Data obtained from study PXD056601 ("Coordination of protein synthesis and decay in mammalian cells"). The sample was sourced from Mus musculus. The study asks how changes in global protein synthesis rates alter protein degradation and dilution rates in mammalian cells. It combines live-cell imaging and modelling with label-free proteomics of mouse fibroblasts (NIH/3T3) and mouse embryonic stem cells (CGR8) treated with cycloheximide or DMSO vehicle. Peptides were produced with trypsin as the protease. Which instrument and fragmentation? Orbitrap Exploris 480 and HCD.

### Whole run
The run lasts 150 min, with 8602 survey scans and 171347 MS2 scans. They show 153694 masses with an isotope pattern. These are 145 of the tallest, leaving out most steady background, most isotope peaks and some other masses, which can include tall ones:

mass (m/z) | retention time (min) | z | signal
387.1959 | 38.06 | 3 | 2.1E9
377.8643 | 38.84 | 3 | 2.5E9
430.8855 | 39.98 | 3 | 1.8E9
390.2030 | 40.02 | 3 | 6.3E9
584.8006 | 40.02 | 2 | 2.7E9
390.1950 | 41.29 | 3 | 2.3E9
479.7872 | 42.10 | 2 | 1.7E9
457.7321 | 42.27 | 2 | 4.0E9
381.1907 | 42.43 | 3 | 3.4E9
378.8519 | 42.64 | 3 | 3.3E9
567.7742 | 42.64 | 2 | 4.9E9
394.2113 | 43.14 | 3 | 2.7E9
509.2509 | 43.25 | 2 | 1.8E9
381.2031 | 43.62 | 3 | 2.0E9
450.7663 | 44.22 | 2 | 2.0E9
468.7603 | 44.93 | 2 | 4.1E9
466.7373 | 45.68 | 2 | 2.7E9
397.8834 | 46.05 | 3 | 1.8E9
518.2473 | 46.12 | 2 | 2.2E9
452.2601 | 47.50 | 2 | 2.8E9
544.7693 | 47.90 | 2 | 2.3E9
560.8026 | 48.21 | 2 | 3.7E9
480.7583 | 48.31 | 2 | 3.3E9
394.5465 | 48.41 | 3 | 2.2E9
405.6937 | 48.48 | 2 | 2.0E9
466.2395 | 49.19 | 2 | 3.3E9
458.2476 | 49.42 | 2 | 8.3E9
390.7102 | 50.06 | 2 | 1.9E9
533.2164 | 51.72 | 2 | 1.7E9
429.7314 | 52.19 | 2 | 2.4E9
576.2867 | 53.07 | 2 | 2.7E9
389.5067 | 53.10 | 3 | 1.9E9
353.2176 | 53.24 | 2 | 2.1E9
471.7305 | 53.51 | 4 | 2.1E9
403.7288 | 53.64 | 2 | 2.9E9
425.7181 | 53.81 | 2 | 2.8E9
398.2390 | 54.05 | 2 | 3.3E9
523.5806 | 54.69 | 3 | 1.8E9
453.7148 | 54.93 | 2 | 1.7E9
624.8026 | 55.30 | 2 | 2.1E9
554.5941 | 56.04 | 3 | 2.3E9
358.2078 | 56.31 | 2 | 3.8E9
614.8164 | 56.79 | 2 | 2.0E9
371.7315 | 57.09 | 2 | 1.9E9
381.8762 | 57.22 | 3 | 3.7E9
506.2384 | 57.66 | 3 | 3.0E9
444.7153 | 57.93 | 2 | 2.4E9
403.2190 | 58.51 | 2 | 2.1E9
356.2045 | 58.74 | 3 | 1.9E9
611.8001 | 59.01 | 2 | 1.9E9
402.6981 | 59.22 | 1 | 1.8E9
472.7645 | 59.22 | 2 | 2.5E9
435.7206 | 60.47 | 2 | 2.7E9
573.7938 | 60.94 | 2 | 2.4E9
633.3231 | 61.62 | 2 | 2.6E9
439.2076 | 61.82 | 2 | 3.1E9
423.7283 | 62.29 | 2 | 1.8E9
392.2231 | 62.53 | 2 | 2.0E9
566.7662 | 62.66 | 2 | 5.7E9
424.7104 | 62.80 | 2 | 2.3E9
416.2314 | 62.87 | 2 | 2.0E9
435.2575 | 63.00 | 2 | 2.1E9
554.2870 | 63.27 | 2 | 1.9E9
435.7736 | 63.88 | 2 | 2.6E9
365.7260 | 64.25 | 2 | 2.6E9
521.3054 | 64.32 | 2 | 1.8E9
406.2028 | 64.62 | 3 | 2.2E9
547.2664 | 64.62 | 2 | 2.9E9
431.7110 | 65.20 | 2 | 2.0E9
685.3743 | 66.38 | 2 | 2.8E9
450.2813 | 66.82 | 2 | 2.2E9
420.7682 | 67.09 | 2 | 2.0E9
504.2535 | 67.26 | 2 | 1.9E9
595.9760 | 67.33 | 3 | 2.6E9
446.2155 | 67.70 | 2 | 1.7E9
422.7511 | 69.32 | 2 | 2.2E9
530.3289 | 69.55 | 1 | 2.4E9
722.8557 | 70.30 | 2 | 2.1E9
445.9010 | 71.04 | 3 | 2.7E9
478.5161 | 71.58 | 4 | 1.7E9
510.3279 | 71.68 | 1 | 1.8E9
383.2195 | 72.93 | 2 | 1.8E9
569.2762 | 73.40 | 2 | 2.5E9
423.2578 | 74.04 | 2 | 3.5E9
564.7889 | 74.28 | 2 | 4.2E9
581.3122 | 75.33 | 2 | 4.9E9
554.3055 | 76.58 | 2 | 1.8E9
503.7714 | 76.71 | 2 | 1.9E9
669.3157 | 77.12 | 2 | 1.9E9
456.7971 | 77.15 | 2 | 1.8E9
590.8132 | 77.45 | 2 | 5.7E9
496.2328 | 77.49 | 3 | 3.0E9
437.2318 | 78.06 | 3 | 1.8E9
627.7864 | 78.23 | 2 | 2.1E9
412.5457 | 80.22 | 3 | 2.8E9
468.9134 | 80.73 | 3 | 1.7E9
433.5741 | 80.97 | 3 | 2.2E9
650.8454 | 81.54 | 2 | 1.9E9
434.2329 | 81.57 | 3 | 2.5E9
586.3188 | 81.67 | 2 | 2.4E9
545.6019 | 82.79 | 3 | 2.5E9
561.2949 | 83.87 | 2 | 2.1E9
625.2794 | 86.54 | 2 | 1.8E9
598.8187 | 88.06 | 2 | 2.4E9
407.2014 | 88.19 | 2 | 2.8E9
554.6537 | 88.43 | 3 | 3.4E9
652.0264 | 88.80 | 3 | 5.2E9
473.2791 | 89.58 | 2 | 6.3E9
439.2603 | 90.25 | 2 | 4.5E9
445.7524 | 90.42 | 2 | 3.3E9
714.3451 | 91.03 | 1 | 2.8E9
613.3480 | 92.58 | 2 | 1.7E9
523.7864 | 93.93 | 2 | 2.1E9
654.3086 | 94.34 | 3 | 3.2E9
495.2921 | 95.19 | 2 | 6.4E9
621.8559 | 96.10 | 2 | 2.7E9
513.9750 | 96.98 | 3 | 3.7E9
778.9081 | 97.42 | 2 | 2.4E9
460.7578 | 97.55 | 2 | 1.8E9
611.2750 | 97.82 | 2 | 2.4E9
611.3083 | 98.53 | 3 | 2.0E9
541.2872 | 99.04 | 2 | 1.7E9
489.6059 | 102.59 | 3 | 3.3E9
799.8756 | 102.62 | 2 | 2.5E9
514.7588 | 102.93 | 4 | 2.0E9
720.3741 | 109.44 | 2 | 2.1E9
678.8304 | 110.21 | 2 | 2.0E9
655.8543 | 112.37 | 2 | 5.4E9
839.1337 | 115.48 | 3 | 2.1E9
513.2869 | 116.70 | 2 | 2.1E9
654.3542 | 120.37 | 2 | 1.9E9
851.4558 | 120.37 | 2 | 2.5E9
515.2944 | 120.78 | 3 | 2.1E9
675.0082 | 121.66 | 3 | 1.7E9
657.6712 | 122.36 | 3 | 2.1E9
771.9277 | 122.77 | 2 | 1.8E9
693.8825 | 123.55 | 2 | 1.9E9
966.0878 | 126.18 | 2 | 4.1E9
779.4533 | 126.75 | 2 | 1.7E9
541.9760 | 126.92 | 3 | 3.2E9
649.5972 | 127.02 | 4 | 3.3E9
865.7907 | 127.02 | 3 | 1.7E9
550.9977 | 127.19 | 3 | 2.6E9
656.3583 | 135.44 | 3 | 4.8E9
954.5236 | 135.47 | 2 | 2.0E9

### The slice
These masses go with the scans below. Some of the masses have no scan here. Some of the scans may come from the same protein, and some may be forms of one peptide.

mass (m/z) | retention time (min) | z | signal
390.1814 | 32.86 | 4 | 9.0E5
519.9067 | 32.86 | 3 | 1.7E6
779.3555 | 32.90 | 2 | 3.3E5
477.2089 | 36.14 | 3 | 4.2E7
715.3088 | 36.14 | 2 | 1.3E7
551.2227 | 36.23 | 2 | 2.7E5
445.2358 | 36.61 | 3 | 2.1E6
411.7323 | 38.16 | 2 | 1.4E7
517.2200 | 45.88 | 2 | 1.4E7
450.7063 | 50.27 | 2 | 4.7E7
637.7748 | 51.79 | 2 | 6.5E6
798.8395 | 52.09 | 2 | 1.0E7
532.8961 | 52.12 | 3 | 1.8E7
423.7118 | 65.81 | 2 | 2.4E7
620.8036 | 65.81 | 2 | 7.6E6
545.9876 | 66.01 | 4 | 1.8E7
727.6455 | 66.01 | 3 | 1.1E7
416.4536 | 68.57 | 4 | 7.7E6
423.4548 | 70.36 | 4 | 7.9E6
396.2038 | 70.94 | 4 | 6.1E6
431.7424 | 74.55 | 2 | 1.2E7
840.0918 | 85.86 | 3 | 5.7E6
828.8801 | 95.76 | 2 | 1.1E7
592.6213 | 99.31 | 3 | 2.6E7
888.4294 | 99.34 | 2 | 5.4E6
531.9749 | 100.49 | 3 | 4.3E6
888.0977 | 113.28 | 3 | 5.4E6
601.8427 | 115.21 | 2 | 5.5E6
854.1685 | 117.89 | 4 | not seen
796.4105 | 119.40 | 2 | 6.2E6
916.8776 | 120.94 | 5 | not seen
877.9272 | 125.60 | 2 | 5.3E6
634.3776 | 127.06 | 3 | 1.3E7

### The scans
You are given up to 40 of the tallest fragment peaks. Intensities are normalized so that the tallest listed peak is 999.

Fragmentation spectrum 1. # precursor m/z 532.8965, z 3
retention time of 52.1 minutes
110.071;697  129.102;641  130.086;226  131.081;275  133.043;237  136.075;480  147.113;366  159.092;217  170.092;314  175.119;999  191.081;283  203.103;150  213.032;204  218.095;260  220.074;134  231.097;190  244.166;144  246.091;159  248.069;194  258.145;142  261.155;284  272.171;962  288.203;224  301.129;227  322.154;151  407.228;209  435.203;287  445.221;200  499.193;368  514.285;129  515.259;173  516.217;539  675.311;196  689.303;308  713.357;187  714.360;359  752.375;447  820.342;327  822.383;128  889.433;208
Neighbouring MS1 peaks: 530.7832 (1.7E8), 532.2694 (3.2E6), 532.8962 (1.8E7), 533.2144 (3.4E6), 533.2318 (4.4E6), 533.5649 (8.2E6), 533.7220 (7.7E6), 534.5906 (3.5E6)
Candidate: SC[Carbamidomethyl]TEETHGFIC[Carbamidomethyl]QK
Probability: 90%
From: C-type mannose receptor 2 (Mrc2, Q64449)
Peaks accounted for: 110.071 -> H immonium, 129.102 -> y1-H2O, 130.086 -> y1-NH3, 133.043 -> C(cam) immonium, 147.113 -> y1, 220.074 -> a2, 248.069 -> b2, 258.145 -> y2-NH3, 435.203 -> y3, 445.221 -> y7^2, 675.311 -> y11^2, 752.375 -> y6, 889.433 -> y7

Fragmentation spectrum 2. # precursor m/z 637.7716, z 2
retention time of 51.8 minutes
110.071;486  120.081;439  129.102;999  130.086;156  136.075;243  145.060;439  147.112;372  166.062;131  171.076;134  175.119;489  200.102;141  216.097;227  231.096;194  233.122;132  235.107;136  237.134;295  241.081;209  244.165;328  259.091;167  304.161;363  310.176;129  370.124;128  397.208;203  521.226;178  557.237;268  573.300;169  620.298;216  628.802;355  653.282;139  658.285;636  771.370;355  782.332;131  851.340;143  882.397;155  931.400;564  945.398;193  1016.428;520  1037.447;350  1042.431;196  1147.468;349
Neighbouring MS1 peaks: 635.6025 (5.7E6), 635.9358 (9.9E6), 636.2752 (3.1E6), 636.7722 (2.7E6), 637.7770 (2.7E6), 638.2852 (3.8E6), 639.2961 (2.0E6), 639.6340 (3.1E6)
Candidate: FDEDDDKSFR selected as M+1
Probability: 40%
From: Liprin-alpha 1 (Ppfia1, B8QI33), if the peptide is right
Peaks accounted for: 120.081 -> F immonium, 175.119 -> y1, 235.107 -> a2, 882.397 -> y7

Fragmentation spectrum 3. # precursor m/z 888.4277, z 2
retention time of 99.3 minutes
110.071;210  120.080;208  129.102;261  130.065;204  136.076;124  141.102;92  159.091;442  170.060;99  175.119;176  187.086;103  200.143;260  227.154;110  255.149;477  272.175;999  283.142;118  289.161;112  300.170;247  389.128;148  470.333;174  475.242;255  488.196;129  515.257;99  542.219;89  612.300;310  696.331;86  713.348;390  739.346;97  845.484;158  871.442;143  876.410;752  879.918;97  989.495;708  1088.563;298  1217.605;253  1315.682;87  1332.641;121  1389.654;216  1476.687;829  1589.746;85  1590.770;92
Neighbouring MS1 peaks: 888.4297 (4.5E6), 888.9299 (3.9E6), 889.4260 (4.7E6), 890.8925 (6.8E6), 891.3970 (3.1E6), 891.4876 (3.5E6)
Candidate: WLSGDEVIYTHWNR
Probability: 99%
From: C-type mannose receptor 2 (Mrc2, Q64449)
Peaks accounted for: 110.071 -> H immonium, 136.076 -> Y immonium, 159.091 -> W immonium, 175.119 -> y1, 272.175 -> a2, 289.161 -> y2, 300.170 -> b2, 389.128 -> internal SGDE, 475.242 -> y3, 612.300 -> y4, 713.348 -> y5, 876.410 -> y6, 879.918 -> parent-NH3^2, 989.495 -> y7, 1088.563 -> y8, 1217.605 -> y9, 1332.641 -> y10, 1389.654 -> y11, 1476.687 -> y12

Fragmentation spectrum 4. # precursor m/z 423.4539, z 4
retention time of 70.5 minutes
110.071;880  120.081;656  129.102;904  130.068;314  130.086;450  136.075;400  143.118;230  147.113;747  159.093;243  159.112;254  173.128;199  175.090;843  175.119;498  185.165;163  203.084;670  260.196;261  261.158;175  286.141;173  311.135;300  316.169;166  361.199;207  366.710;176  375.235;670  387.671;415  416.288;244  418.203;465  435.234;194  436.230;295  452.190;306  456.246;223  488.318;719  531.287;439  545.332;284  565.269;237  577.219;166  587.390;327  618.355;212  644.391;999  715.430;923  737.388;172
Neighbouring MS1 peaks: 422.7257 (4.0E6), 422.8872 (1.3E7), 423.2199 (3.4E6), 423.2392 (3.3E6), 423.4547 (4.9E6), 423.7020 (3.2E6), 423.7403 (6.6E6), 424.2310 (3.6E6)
Candidate: RFHSMDELVEHYK
Probability: 90%
From: Cytoplasmic protein NCK2 (Nck2, O55033)
Peaks accounted for: 110.071 -> H immonium, 120.081 -> F immonium, 129.102 -> y1-H2O, 130.086 -> y1-NH3, 136.075 -> Y immonium, 147.113 -> y1, 387.671 -> b6^2, 452.190 -> b7^2

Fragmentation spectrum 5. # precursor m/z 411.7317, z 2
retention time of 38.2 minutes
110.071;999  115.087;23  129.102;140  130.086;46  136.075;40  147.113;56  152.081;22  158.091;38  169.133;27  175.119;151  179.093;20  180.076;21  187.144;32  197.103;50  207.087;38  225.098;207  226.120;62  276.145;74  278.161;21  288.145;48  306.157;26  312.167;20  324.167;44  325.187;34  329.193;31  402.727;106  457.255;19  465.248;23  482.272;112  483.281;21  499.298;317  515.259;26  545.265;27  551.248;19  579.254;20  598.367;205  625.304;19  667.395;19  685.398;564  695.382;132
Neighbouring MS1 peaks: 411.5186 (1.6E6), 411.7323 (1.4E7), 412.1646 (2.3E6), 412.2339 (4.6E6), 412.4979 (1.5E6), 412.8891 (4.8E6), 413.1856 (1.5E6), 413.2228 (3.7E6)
Candidate: HSVPQVR
Probability: 99%
From: E3 ubiquitin-protein ligase listerin (Ltn1, Q6A009)
Peaks accounted for: 110.071 -> H immonium, 158.091 -> y1-NH3, 175.119 -> y1, 197.103 -> a2, 207.087 -> b2-H2O, 225.098 -> b2, 226.120 -> internal PQ, 306.157 -> b3-H2O, 324.167 -> b3, 325.187 -> internal VPQ, 402.727 -> parent-H2O^2, 482.272 -> y4-NH3, 499.298 -> y4, 598.367 -> y5, 667.395 -> y6-H2O, 685.398 -> y6

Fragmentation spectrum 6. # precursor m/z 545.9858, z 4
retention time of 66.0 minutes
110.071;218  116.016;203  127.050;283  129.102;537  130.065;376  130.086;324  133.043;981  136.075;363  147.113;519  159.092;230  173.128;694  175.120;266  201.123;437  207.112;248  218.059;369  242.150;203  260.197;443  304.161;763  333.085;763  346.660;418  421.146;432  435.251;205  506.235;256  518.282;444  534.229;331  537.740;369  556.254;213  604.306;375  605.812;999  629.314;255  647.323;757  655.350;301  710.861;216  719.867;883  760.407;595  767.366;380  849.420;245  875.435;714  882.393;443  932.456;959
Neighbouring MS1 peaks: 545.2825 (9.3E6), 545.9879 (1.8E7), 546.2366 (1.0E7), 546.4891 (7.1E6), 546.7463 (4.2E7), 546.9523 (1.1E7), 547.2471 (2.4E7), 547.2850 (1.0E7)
Candidate: EDGHLWC[Carbamidomethyl]ATTQDYGKDER
Probability: 90%
From: C-type mannose receptor 2 (Mrc2, Q64449)
Peaks accounted for: 110.071 -> H immonium, 133.043 -> C(cam) immonium, 136.075 -> Y immonium, 159.092 -> W immonium, 175.120 -> y1, 304.161 -> y2, 421.146 -> b4-H2O, 534.229 -> b5-H2O, 556.254 -> y9^2, 604.306 -> y5, 767.366 -> y6, 882.393 -> y7
Looks chimeric with: C[Carbamidomethyl]GDLEEELK, charge 2, m/z 546.75; its peaks: 147.113 -> y1, 218.059 -> b2, 260.197 -> y2, 333.085 -> b3, 518.282 -> y4, 647.323 -> y5, 760.407 -> y6, 875.435 -> y7, 932.456 -> y8

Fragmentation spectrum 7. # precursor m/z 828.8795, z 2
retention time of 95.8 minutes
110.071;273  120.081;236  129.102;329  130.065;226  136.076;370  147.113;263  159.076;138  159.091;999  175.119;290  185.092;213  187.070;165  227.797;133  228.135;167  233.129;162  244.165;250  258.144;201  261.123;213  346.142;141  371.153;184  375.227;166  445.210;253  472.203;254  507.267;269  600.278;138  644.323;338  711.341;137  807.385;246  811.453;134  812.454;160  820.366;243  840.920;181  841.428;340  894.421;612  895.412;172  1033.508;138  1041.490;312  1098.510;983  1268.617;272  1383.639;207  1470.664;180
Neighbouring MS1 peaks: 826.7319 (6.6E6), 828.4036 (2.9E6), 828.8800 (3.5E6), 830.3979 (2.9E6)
Candidate: WSDGLGFSYHNFAR
Probability: 99%
From: C-type mannose receptor 2 (Mrc2, Q64449)
Peaks accounted for: 110.071 -> H immonium, 120.081 -> F immonium, 136.076 -> Y immonium, 159.091 -> W immonium, 175.119 -> y1, 228.135 -> internal GLG, 507.267 -> y4, 644.323 -> y5, 807.385 -> y6, 820.366 -> parent-NH3^2, 894.421 -> y7, 1041.490 -> y8, 1098.510 -> y9, 1268.617 -> y11, 1383.639 -> y12, 1470.664 -> y13

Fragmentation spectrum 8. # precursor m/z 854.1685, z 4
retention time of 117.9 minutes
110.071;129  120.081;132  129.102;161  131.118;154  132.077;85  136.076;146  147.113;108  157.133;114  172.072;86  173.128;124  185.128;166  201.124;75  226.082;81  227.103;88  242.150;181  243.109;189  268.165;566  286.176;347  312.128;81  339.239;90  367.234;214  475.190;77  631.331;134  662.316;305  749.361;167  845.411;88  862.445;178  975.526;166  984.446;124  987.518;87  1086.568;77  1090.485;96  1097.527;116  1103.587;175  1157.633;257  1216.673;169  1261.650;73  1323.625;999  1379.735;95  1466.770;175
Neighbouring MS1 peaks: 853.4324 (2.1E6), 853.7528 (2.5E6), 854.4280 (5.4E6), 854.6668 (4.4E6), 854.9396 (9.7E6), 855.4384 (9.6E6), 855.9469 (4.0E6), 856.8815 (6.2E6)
Candidate: LQC[Carbamidomethyl]SLDAHEIC[Carbamidomethyl]LQDIQLDPDRSLFDQGVK
Probability: 60%
From: GA-binding protein alpha chain (Gabpa, Q00422), if the peptide is right
Peaks accounted for: 110.071 -> H immonium, 120.081 -> F immonium, 129.102 -> y1-H2O, 147.113 -> y1, 242.150 -> b2, 286.176 -> y3-NH3, 631.331 -> y11^2, 1261.650 -> y11
Looks chimeric with: NQSYLQLLC[Carbamidomethyl]SLQNK, charge 2, m/z 854.94; its peaks: 243.109 -> b2, 749.361 -> y6, 862.445 -> y7, 975.526 -> y8, 1103.587 -> y9, 1216.673 -> y10, 1379.735 -> y11, 1466.770 -> y12

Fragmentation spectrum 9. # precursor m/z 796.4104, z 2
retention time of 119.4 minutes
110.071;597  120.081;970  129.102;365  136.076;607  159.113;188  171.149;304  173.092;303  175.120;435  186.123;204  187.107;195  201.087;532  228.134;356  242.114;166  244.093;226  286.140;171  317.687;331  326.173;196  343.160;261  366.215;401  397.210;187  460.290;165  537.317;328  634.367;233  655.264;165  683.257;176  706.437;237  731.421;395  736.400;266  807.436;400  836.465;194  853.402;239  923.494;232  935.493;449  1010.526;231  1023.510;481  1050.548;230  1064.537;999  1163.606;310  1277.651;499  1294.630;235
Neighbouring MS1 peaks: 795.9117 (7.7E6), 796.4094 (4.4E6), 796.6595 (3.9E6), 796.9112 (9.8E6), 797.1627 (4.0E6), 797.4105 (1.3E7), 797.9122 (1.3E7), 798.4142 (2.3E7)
Candidate: unknown

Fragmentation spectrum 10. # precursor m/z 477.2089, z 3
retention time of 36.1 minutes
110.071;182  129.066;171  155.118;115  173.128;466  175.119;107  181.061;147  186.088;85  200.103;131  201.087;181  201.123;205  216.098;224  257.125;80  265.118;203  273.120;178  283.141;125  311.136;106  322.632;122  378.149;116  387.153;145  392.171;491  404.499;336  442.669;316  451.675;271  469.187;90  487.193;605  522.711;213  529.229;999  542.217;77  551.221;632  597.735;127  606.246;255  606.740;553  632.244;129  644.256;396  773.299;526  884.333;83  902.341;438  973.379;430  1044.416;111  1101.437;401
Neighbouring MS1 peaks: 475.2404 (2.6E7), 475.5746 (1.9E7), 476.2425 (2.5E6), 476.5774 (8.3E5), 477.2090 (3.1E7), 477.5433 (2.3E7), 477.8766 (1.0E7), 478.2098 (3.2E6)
Candidate: LSQGAAEEDHGC[Carbamidomethyl]R
Probability: 99%
From: C-type mannose receptor 2 (Mrc2, Q64449)
Peaks accounted for: 110.071 -> H immonium, 129.066 -> internal GA, 173.128 -> a2, 175.119 -> y1, 186.088 -> internal QG, 200.103 -> internal GAA, 201.087 -> internal AE, 201.123 -> b2, 216.098 -> internal SQ, 257.125 -> internal QGA, 265.118 -> y4^2, 273.120 -> internal SQG, 322.632 -> y5^2, 378.149 -> y6-H2O^2, 387.153 -> y6^2, 392.171 -> y3, 442.669 -> y7-H2O^2, 451.675 -> y7^2, 487.193 -> y8^2, 522.711 -> y9^2, 529.229 -> y4, 542.217 -> y10-H2O^2, 551.221 -> y10^2, 606.246 -> y11-H2O^2, 606.740 -> y11-NH3^2, 644.256 -> y5, 773.299 -> y6, 884.333 -> y7-H2O, 902.341 -> y7, 973.379 -> y8, 1044.416 -> y9, 1101.437 -> y10

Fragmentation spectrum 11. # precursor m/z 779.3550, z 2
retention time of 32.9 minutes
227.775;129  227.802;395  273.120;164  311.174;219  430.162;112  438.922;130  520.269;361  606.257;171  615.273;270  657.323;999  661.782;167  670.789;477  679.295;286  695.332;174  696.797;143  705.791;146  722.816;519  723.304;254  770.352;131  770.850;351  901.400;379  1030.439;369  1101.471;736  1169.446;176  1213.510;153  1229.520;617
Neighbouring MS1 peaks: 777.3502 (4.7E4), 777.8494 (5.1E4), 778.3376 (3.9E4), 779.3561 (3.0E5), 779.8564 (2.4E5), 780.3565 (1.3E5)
Against scan 10, the neutral mass is about 128.09 Da heavier. Moved by the same mass, divided by the ion's charge: scan 10's y3 to 520.269 (y4 here), y7 to 1030.439 (y8 here), y8 to 1101.471 (y9 here), y10 to 1229.520 (y11 here), y10^2 to 615.273 (y11^2 here).
Candidate: LSQGAAEEDHGC[Carbamidomethyl]RK
Probability: 99%
From: C-type mannose receptor 2 (Mrc2, Q64449)
Peaks accounted for: 273.120 -> internal SQG, 311.174 -> b3-H2O, 520.269 -> y4, 606.257 -> y11-H2O^2, 615.273 -> y11^2, 657.323 -> b7, 670.789 -> y12-NH3^2, 679.295 -> y12^2, 722.816 -> y13^2, 770.352 -> parent-H2O^2, 770.850 -> parent-NH3^2, 901.400 -> b9, 1030.439 -> y8, 1101.471 -> y9, 1229.520 -> y11

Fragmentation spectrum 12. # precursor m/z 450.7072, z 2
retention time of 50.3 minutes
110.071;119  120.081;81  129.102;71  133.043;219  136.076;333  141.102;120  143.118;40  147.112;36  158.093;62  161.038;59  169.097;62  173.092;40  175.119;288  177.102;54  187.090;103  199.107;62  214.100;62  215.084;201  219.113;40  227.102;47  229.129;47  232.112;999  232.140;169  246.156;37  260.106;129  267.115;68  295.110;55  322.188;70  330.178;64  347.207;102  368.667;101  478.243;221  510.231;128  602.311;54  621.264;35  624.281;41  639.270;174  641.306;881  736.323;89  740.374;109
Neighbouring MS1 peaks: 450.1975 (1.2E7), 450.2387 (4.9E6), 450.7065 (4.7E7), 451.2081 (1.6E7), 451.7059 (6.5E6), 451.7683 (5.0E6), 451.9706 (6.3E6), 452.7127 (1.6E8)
Candidate: C[Carbamidomethyl]VYMTAR
Probability: 99%
From: C-type mannose receptor 2 (Mrc2, Q64449)
Peaks accounted for: 133.043 -> a1, 136.076 -> Y immonium, 158.093 -> y1-NH3, 173.092 -> internal TA, 175.119 -> y1, 229.129 -> y2-NH3, 232.112 -> a2, 246.156 -> y2, 260.106 -> b2, 267.115 -> internal YM-CO, 295.110 -> internal YM, 330.178 -> y3-NH3, 347.207 -> y3, 478.243 -> y4, 624.281 -> y5-NH3, 641.306 -> y5, 740.374 -> y6

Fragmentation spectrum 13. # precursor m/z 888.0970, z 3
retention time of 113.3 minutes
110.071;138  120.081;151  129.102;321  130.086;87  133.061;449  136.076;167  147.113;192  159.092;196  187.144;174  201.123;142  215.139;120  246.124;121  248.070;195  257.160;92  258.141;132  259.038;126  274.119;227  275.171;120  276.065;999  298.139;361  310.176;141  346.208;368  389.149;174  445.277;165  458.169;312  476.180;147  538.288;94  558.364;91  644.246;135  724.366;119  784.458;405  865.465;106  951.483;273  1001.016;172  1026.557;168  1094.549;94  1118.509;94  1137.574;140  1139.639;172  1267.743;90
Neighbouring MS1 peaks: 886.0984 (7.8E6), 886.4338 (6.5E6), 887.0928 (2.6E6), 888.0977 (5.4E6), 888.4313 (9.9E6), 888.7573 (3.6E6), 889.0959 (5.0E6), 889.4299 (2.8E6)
Candidate: DC[Carbamidomethyl]ISWVGDEGEFKLNQPELVAQK
Probability: 99%
From: GA-binding protein alpha chain (Gabpa, Q00422)
Peaks accounted for: 120.081 -> F immonium, 129.102 -> y1-H2O, 130.086 -> y1-NH3, 147.113 -> y1, 159.092 -> W immonium, 201.123 -> internal IS, 246.124 -> internal SW-CO, 248.070 -> a2, 257.160 -> y2-H2O, 274.119 -> internal SW, 275.171 -> y2, 276.065 -> b2, 346.208 -> y3, 389.149 -> b3, 445.277 -> y4, 458.169 -> b4-H2O, 476.180 -> b4, 558.364 -> y5, 644.246 -> b5-H2O, 784.458 -> y7, 865.465 -> y15^2, 951.483 -> y17^2, 1001.016 -> y18^2, 1026.557 -> y9, 1137.574 -> y20^2, 1139.639 -> y10, 1267.743 -> y11

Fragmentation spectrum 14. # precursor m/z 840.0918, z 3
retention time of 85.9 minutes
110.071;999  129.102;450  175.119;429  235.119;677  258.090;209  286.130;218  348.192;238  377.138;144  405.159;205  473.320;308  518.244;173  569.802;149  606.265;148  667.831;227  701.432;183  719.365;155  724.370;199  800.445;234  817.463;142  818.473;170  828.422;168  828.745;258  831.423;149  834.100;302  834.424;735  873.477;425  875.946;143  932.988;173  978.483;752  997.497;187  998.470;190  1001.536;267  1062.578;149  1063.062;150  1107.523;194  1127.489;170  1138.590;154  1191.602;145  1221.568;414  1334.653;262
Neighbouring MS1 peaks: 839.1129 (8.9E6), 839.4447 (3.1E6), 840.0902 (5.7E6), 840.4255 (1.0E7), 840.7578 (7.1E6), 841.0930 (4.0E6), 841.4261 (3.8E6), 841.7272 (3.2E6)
Candidate: HPC[Carbamidomethyl]FIIAEIGQNHQGDIDVAKR
Probability: 99%
From: N-acetylneuraminate-9-phosphate synthase (Nans, Q99J77)
Peaks accounted for: 110.071 -> H immonium, 175.119 -> y1, 235.119 -> b2, 258.090 -> internal PC[Carbamidomethyl], 377.138 -> b3-H2O, 405.159 -> internal PC[Carbamidomethyl]F, 473.320 -> y4, 518.244 -> internal PC[Carbamidomethyl]FI, 569.802 -> y10^2, 701.432 -> y6, 719.365 -> y13^2, 831.423 -> y15-H2O^2, 834.424 -> parent-NH3^3, 873.477 -> y8, 875.946 -> y16^2, 1001.536 -> y9

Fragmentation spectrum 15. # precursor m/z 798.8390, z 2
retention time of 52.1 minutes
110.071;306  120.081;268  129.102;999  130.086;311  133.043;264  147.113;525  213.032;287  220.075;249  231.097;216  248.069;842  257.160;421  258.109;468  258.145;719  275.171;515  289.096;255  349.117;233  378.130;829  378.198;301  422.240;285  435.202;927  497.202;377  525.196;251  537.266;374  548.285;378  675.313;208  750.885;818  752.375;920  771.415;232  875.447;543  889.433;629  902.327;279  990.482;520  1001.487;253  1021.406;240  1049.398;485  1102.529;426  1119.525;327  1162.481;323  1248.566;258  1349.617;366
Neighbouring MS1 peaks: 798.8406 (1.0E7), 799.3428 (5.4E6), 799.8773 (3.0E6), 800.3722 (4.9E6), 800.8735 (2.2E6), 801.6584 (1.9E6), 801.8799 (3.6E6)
Same neutral mass as scan 1, at another charge and at about the same time. Recurring here: scan 1's b2, y1, y3, y6, y7 and y11^2.
Candidate: SC[Carbamidomethyl]TEETHGFIC[Carbamidomethyl]QK
Probability: 99%
From: C-type mannose receptor 2 (Mrc2, Q64449)
Peaks accounted for: 110.071 -> H immonium, 120.081 -> F immonium, 129.102 -> y1-H2O, 130.086 -> y1-NH3, 133.043 -> C(cam) immonium, 147.113 -> y1, 220.075 -> a2, 231.097 -> internal TE, 248.069 -> b2, 257.160 -> y2-H2O, 258.145 -> y2-NH3, 275.171 -> y2, 289.096 -> internal C[Carbamidomethyl]Q, 349.117 -> b3, 435.202 -> y3, 497.202 -> internal EETH, 548.285 -> y4, 675.313 -> y11^2, 752.375 -> y6, 889.433 -> y7, 902.327 -> b8, 990.482 -> y8, 1021.406 -> a9, 1049.398 -> b9, 1119.525 -> y9, 1162.481 -> b10, 1248.566 -> y10, 1349.617 -> y11

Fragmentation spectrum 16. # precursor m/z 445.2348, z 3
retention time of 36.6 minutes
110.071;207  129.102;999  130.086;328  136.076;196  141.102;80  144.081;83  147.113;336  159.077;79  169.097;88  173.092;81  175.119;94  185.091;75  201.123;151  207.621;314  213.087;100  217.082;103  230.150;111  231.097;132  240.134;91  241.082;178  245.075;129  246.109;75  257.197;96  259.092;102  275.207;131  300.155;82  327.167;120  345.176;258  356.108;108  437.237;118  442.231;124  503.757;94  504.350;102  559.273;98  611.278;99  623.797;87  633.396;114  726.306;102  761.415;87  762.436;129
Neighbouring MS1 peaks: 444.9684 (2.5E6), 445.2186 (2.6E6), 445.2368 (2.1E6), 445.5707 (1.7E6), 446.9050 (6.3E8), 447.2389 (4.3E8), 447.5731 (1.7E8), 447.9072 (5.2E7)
Candidate: EEVRDDKTTIK
Probability: 60%
From: Liprin-alpha 1 (Ppfia1, B8QI33), if the peptide is right
Peaks accounted for: 129.102 -> y1-H2O, 130.086 -> y1-NH3, 147.113 -> y1, 231.097 -> a2, 241.082 -> b2-H2O, 259.092 -> b2, 611.278 -> b5-H2O, 726.306 -> b6-H2O
Looks chimeric with: VTGSPAEEDEEETKKK, charge 4, m/z 444.97; its peaks: 201.123 -> b2, 275.207 -> y2, 345.176 -> b4, 442.231 -> b5, 504.350 -> y4, 633.396 -> y5, 762.436 -> y6

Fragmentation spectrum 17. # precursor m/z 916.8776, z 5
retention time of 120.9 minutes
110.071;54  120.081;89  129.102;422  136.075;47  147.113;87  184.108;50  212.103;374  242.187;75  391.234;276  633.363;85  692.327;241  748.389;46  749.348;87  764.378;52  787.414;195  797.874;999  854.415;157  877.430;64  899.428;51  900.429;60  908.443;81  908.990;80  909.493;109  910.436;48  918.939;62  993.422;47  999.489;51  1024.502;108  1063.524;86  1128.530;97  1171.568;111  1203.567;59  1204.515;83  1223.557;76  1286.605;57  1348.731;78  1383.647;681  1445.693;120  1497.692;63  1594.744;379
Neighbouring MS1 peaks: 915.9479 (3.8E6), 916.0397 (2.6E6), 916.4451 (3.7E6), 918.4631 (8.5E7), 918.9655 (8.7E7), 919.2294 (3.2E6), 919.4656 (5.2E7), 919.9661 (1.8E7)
Candidate: unknown

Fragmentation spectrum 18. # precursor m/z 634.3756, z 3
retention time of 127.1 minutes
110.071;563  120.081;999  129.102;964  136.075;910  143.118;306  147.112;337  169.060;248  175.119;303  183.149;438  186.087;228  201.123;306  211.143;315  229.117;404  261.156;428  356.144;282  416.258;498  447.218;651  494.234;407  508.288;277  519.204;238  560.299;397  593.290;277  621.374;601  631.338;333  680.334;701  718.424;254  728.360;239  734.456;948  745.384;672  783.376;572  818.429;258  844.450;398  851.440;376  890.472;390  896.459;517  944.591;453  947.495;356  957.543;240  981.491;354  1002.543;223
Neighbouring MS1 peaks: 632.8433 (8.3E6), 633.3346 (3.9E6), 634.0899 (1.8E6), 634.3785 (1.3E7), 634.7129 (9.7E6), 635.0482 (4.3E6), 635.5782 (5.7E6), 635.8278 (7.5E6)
Candidate: GIHSLLLPLLVNAIGENK
Probability: 99%
From: E3 ubiquitin-protein ligase listerin (Ltn1, Q6A009)
Peaks accounted for: 110.071 -> H immonium, 129.102 -> y1-H2O, 143.118 -> a2, 147.112 -> y1, 183.149 -> internal LP-CO, 186.087 -> internal NA, 201.123 -> internal SL, 211.143 -> internal LP, 261.156 -> y2, 416.258 -> b8^2, 447.218 -> y4, 508.288 -> b5, 560.299 -> y5, 621.374 -> b6, 631.338 -> y6, 728.360 -> y7-NH3, 734.456 -> b7, 745.384 -> y7, 844.450 -> y8, 944.591 -> b9, 957.543 -> y9

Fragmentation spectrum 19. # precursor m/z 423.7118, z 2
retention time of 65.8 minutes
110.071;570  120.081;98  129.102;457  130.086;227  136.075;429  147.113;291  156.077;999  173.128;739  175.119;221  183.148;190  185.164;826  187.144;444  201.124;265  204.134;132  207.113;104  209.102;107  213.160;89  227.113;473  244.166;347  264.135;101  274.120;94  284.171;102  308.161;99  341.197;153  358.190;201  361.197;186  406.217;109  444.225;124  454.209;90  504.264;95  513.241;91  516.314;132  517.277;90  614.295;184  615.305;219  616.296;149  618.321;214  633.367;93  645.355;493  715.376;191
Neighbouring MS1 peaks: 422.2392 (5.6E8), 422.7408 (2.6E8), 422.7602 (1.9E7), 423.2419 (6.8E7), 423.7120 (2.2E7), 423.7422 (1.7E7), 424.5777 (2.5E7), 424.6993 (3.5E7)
Candidate: MPTSWPK
Probability: 98%
From: Lipase maturation factor 2 (Lmf2, Q8C3X8)
Peaks accounted for: 129.102 -> y1-H2O, 130.086 -> y1-NH3, 147.113 -> y1, 244.166 -> y2, 358.190 -> y6^2, 517.277 -> y4, 618.321 -> y5, 715.376 -> y6

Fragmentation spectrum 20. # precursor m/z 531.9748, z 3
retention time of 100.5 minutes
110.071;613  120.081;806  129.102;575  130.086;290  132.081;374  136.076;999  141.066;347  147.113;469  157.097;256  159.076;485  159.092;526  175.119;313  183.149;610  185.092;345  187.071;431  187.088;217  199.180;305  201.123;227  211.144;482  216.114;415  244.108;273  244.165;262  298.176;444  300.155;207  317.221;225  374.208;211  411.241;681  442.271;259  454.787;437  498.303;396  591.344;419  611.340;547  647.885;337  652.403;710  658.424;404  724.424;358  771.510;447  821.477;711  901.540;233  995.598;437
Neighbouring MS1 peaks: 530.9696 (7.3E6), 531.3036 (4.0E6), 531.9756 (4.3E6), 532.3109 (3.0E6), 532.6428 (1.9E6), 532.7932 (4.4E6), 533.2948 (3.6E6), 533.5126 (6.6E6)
Candidate: GEILWSHLELLRK
Probability: 99%
From: GA-binding protein alpha chain (Gabpa, Q00422)
Peaks accounted for: 110.071 -> H immonium, 129.102 -> y1-H2O, 130.086 -> y1-NH3, 147.113 -> y1, 159.076 -> a2, 159.092 -> W immonium, 187.071 -> b2, 300.155 -> b3, 454.787 -> y7^2, 498.303 -> y8^2, 591.344 -> y9^2, 647.885 -> y10^2, 658.424 -> y5, 771.510 -> y6, 995.598 -> y8

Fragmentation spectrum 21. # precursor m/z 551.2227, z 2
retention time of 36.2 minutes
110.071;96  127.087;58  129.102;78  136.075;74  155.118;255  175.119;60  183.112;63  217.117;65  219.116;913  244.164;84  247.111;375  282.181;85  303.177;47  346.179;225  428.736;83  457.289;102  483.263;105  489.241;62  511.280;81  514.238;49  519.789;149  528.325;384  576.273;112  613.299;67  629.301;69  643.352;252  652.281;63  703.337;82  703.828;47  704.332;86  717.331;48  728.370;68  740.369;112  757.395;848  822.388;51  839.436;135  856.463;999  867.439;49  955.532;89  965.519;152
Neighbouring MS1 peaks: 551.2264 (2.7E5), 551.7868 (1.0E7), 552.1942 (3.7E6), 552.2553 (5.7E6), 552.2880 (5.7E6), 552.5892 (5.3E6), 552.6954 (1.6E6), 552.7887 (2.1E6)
Candidate: GAAEEDHGC[Carbamidomethyl]R
Probability: 35%
From: C-type mannose receptor 2 (Mrc2, Q64449), if the peptide is right
Peaks accounted for: 110.071 -> H immonium, 175.119 -> y1

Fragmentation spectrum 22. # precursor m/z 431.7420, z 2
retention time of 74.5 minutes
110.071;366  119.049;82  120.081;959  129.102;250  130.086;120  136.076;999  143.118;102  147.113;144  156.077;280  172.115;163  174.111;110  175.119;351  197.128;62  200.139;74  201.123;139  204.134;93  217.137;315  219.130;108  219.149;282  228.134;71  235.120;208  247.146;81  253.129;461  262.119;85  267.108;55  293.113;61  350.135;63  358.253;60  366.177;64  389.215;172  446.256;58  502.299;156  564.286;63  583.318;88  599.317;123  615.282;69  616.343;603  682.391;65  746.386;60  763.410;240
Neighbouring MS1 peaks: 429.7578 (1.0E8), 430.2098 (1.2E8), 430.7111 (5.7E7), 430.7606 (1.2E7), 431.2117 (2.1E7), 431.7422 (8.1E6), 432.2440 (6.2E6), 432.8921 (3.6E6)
Candidate: VFNIVDR
Probability: 99%
From: E3 ubiquitin-protein ligase listerin (Ltn1, Q6A009)
Peaks accounted for: 120.081 -> F immonium, 175.119 -> y1, 219.149 -> a2, 247.146 -> b2, 389.215 -> y3, 502.299 -> y4, 599.317 -> y5-NH3, 616.343 -> y5, 746.386 -> y6-NH3, 763.410 -> y6

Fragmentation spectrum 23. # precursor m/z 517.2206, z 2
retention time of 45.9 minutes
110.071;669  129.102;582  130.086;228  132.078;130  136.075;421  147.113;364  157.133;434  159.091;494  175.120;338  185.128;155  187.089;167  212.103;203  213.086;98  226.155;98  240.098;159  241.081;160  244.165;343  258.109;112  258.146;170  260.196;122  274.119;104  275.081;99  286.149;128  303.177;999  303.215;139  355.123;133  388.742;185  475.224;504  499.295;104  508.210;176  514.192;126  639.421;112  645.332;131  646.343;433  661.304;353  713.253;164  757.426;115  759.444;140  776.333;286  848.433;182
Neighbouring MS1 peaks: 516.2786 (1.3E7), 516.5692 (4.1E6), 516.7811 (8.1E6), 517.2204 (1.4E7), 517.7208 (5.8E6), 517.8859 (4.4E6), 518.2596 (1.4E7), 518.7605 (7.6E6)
Candidate: QEDWGDQR
Probability: 99%
From: C-type mannose receptor 2 (Mrc2, Q64449)
Peaks accounted for: 159.091 -> W immonium, 175.120 -> y1, 240.098 -> b2-H2O, 241.081 -> b2-NH3, 258.109 -> b2, 286.149 -> y2-NH3, 303.177 -> y2, 355.123 -> b3-H2O, 475.224 -> y4, 508.210 -> parent-H2O^2, 661.304 -> y5, 713.253 -> b6-H2O, 776.333 -> y6

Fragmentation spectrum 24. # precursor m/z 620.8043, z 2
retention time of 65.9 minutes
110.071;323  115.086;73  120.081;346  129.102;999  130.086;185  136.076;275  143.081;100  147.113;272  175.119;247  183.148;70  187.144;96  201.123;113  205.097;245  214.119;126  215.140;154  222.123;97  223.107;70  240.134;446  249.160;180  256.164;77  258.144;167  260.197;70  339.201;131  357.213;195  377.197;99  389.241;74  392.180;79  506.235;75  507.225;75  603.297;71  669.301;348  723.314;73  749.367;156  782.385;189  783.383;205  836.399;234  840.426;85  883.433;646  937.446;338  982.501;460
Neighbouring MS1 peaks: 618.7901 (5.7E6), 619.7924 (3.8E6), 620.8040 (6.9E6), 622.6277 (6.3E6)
Candidate: FGVTSGSSELEK
Probability: 99%
From: COMM domain-containing protein 7 (Commd7, Q8BG94)
Peaks accounted for: 120.081 -> F immonium, 129.102 -> y1-H2O, 130.086 -> y1-NH3, 147.113 -> y1, 205.097 -> b2, 258.144 -> y2-H2O, 389.241 -> y3, 749.367 -> y7, 836.399 -> y8, 937.446 -> y9

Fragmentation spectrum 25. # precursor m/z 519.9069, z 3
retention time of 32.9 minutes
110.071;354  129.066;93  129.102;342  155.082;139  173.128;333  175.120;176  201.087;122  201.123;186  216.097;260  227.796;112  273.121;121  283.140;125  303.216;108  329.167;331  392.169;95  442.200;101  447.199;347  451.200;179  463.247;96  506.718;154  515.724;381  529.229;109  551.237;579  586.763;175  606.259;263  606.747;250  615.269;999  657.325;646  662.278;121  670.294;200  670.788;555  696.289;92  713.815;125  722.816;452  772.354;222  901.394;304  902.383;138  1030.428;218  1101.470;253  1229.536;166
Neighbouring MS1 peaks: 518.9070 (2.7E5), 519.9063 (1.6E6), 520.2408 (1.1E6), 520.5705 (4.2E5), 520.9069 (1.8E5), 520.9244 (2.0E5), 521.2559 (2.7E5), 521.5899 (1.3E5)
The same neutral mass as scan 11, at another charge and at about the same time. Recurring here: scan 11's b7, b9, y8, y9, y11, y11^2 and y13^2.
Candidate: LSQGAAEEDHGC[Carbamidomethyl]RK
Probability: 99%
From: C-type mannose receptor 2 (Mrc2, Q64449)
Peaks accounted for: 110.071 -> H immonium, 129.066 -> internal GA, 129.102 -> y1-H2O, 173.128 -> a2, 201.087 -> internal AE, 201.123 -> b2, 216.097 -> internal SQ, 273.121 -> internal SQG, 303.216 -> y2, 329.167 -> y5^2, 442.200 -> y7-H2O^2, 451.200 -> y7^2, 463.247 -> y3, 506.718 -> y8-H2O^2, 515.724 -> y8^2, 551.237 -> y9^2, 586.763 -> y10^2, 606.259 -> y11-H2O^2, 606.747 -> y11-NH3^2, 615.269 -> y11^2, 657.325 -> b7, 670.294 -> y12-H2O^2, 670.788 -> y12-NH3^2, 713.815 -> y13-H2O^2, 722.816 -> y13^2, 772.354 -> y6, 901.394 -> b9, 1030.428 -> y8, 1101.470 -> y9, 1229.536 -> y11

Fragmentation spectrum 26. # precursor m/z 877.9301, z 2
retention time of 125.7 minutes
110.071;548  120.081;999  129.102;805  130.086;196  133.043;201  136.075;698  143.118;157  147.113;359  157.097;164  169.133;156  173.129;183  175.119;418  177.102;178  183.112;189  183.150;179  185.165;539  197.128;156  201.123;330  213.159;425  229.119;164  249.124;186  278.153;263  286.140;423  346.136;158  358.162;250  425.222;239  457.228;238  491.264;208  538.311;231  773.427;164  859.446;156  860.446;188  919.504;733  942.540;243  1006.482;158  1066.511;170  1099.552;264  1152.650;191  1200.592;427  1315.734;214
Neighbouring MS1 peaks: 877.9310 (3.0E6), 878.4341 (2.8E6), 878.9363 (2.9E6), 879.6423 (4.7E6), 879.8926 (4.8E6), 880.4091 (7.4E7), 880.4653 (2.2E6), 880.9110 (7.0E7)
Candidate: EFSAQC[Carbamidomethyl]IPAFLGWTK
Probability: 60%
From: E3 ubiquitin-protein ligase listerin (Ltn1, Q6A009), if the peptide is right
Peaks accounted for: 120.081 -> F immonium, 129.102 -> y1-H2O, 130.086 -> y1-NH3, 133.043 -> C(cam) immonium, 147.113 -> y1, 249.124 -> a2, 346.136 -> b3-H2O, 491.264 -> y4, 919.504 -> y8
Looks chimeric with: VLEDVTGEEFVLFMK, charge 2, m/z 878.45; its peaks: 213.159 -> b2, 278.153 -> y2, 425.222 -> y3, 457.228 -> b4, 1099.552 -> y9, 1200.592 -> y10

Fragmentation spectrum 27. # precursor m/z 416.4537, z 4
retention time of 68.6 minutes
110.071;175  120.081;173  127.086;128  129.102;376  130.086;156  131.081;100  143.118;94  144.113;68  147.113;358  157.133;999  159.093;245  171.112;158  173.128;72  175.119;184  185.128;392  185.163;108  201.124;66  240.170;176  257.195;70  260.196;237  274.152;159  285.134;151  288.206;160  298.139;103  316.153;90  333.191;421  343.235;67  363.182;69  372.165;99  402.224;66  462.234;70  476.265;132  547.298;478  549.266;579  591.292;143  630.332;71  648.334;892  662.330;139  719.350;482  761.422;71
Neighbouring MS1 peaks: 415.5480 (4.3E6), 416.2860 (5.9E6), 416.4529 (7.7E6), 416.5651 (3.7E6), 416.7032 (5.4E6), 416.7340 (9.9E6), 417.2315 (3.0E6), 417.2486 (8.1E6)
Candidate: FHSMDELVEHYKK
Probability: 90%
From: Cytoplasmic protein NCK2 (Nck2, O55033)
Peaks accounted for: 110.071 -> H immonium, 120.081 -> F immonium, 129.102 -> y1-H2O, 130.086 -> y1-NH3, 147.113 -> y1, 257.195 -> y2-H2O, 285.134 -> b2, 372.165 -> b3, 402.224 -> y6^2

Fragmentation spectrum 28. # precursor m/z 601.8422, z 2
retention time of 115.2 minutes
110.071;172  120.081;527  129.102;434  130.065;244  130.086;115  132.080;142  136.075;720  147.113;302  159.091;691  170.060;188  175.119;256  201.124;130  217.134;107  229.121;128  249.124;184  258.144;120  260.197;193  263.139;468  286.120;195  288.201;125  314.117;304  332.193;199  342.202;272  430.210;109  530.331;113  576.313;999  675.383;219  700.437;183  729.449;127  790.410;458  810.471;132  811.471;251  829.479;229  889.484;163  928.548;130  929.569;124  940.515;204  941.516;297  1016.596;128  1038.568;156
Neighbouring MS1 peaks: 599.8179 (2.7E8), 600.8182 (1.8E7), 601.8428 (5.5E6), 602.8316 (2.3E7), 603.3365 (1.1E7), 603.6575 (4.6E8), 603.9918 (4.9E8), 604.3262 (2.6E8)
Candidate: WSSLLQVIEK
Probability: 90%
From: E3 ubiquitin-protein ligase listerin (Ltn1, Q6A009)
Peaks accounted for: 129.102 -> y1-H2O, 130.086 -> y1-NH3, 147.113 -> y1, 159.091 -> W immonium, 258.144 -> y2-H2O, 729.449 -> y6, 929.569 -> y8, 1016.596 -> y9, 1038.568 -> b9-H2O
Looks chimeric with: EFVEAVLELR, charge 2, m/z 602.83; its peaks: 175.119 -> y1, 288.201 -> y2, 530.331 -> y4, 700.437 -> y6, 829.479 -> y7, 928.548 -> y8

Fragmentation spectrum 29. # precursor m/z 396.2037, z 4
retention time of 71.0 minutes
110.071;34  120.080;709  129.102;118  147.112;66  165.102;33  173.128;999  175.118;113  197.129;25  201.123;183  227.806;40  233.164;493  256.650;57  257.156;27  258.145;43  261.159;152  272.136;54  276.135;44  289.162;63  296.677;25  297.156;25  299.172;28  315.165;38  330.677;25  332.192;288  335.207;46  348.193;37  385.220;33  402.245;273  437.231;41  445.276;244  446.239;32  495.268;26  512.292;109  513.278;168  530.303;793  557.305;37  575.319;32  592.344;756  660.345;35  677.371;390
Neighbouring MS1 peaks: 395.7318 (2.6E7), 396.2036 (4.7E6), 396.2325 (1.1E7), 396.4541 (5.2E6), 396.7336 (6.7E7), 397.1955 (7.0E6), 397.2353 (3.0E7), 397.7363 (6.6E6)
Candidate: unassigned

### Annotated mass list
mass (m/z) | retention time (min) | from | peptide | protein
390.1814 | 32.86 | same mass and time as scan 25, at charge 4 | LSQGAAEEDHGC[Carbamidomethyl]RK | Mrc2
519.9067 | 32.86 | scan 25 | LSQGAAEEDHGC[Carbamidomethyl]RK | Mrc2
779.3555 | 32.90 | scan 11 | LSQGAAEEDHGC[Carbamidomethyl]RK | Mrc2
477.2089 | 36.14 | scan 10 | LSQGAAEEDHGC[Carbamidomethyl]R | Mrc2
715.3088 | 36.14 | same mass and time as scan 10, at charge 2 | LSQGAAEEDHGC[Carbamidomethyl]R | Mrc2
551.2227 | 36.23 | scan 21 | GAAEEDHGC[Carbamidomethyl]R (only a guess) | Mrc2, if the peptide is right
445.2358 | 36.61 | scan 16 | EEVRDDKTTIK (uncertain) | Ppfia1, if the peptide is right
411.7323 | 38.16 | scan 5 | HSVPQVR | Ltn1
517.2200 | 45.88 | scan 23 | QEDWGDQR | Mrc2
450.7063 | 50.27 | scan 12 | C[Carbamidomethyl]VYMTAR | Mrc2
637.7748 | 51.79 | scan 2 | FDEDDDKSFR selected as M+1 (only a guess) | Ppfia1, if the peptide is right
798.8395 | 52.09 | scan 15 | SC[Carbamidomethyl]TEETHGFIC[Carbamidomethyl]QK | Mrc2
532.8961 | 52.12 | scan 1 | SC[Carbamidomethyl]TEETHGFIC[Carbamidomethyl]QK | Mrc2
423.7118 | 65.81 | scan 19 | MPTSWPK | Lmf2
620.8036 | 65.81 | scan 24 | FGVTSGSSELEK | Commd7
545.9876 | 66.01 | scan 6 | EDGHLWC[Carbamidomethyl]ATTQDYGKDER | Mrc2
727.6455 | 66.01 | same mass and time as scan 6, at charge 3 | EDGHLWC[Carbamidomethyl]ATTQDYGKDER | Mrc2
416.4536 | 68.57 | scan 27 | FHSMDELVEHYKK | Nck2
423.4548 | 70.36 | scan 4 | RFHSMDELVEHYK | Nck2
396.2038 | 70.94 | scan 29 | not assigned | -
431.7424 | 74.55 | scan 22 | VFNIVDR | Ltn1
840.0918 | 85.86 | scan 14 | HPC[Carbamidomethyl]FIIAEIGQNHQGDIDVAKR | Nans
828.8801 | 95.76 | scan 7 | WSDGLGFSYHNFAR | Mrc2
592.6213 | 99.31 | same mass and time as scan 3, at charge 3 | WLSGDEVIYTHWNR | Mrc2
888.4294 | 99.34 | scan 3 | WLSGDEVIYTHWNR | Mrc2
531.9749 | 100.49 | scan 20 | GEILWSHLELLRK | Gabpa
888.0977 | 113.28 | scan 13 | DC[Carbamidomethyl]ISWVGDEGEFKLNQPELVAQK | Gabpa
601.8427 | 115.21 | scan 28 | WSSLLQVIEK | Ltn1
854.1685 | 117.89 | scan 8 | LQC[Carbamidomethyl]SLDAHEIC[Carbamidomethyl]LQDIQLDPDRSLFDQGVK (uncertain) | Gabpa, if the peptide is right
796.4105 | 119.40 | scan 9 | not assigned | -
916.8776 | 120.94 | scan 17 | not assigned | -
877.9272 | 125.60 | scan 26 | EFSAQC[Carbamidomethyl]IPAFLGWTK (uncertain) | Ltn1, if the peptide is right
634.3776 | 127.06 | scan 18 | GIHSLLLPLLVNAIGENK | Ltn1

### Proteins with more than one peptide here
- Scans 1, 3, 6, 7, 10, 11, 12, 15, 23 and 25: 8 peptides of C-type mannose receptor 2 (Mrc2, Q64449). These scans cover residues 206-223, 509-522, 594-607, 760-773, 926-940 and 1096-1108 of its 1479 residues. Scan 21 may belong here too.
- Scans 4 and 27: 2 peptides of Cytoplasmic protein NCK2 (Nck2, O55033). These scans cover residues 348-361 of its 380 residues.
- Scans 5, 18, 22 and 28: 4 peptides of E3 ubiquitin-protein ligase listerin (Ltn1, Q6A009). These scans cover residues 266-272, 712-721, 1315-1332 and 1591-1597 of its 1767 residues. Scan 26 may belong here too.
- Scans 13 and 20: 2 peptides of GA-binding protein alpha chain (Gabpa, Q00422). These scans cover residues 237-249 and 337-359 of its 454 residues. Scan 8 may belong here too.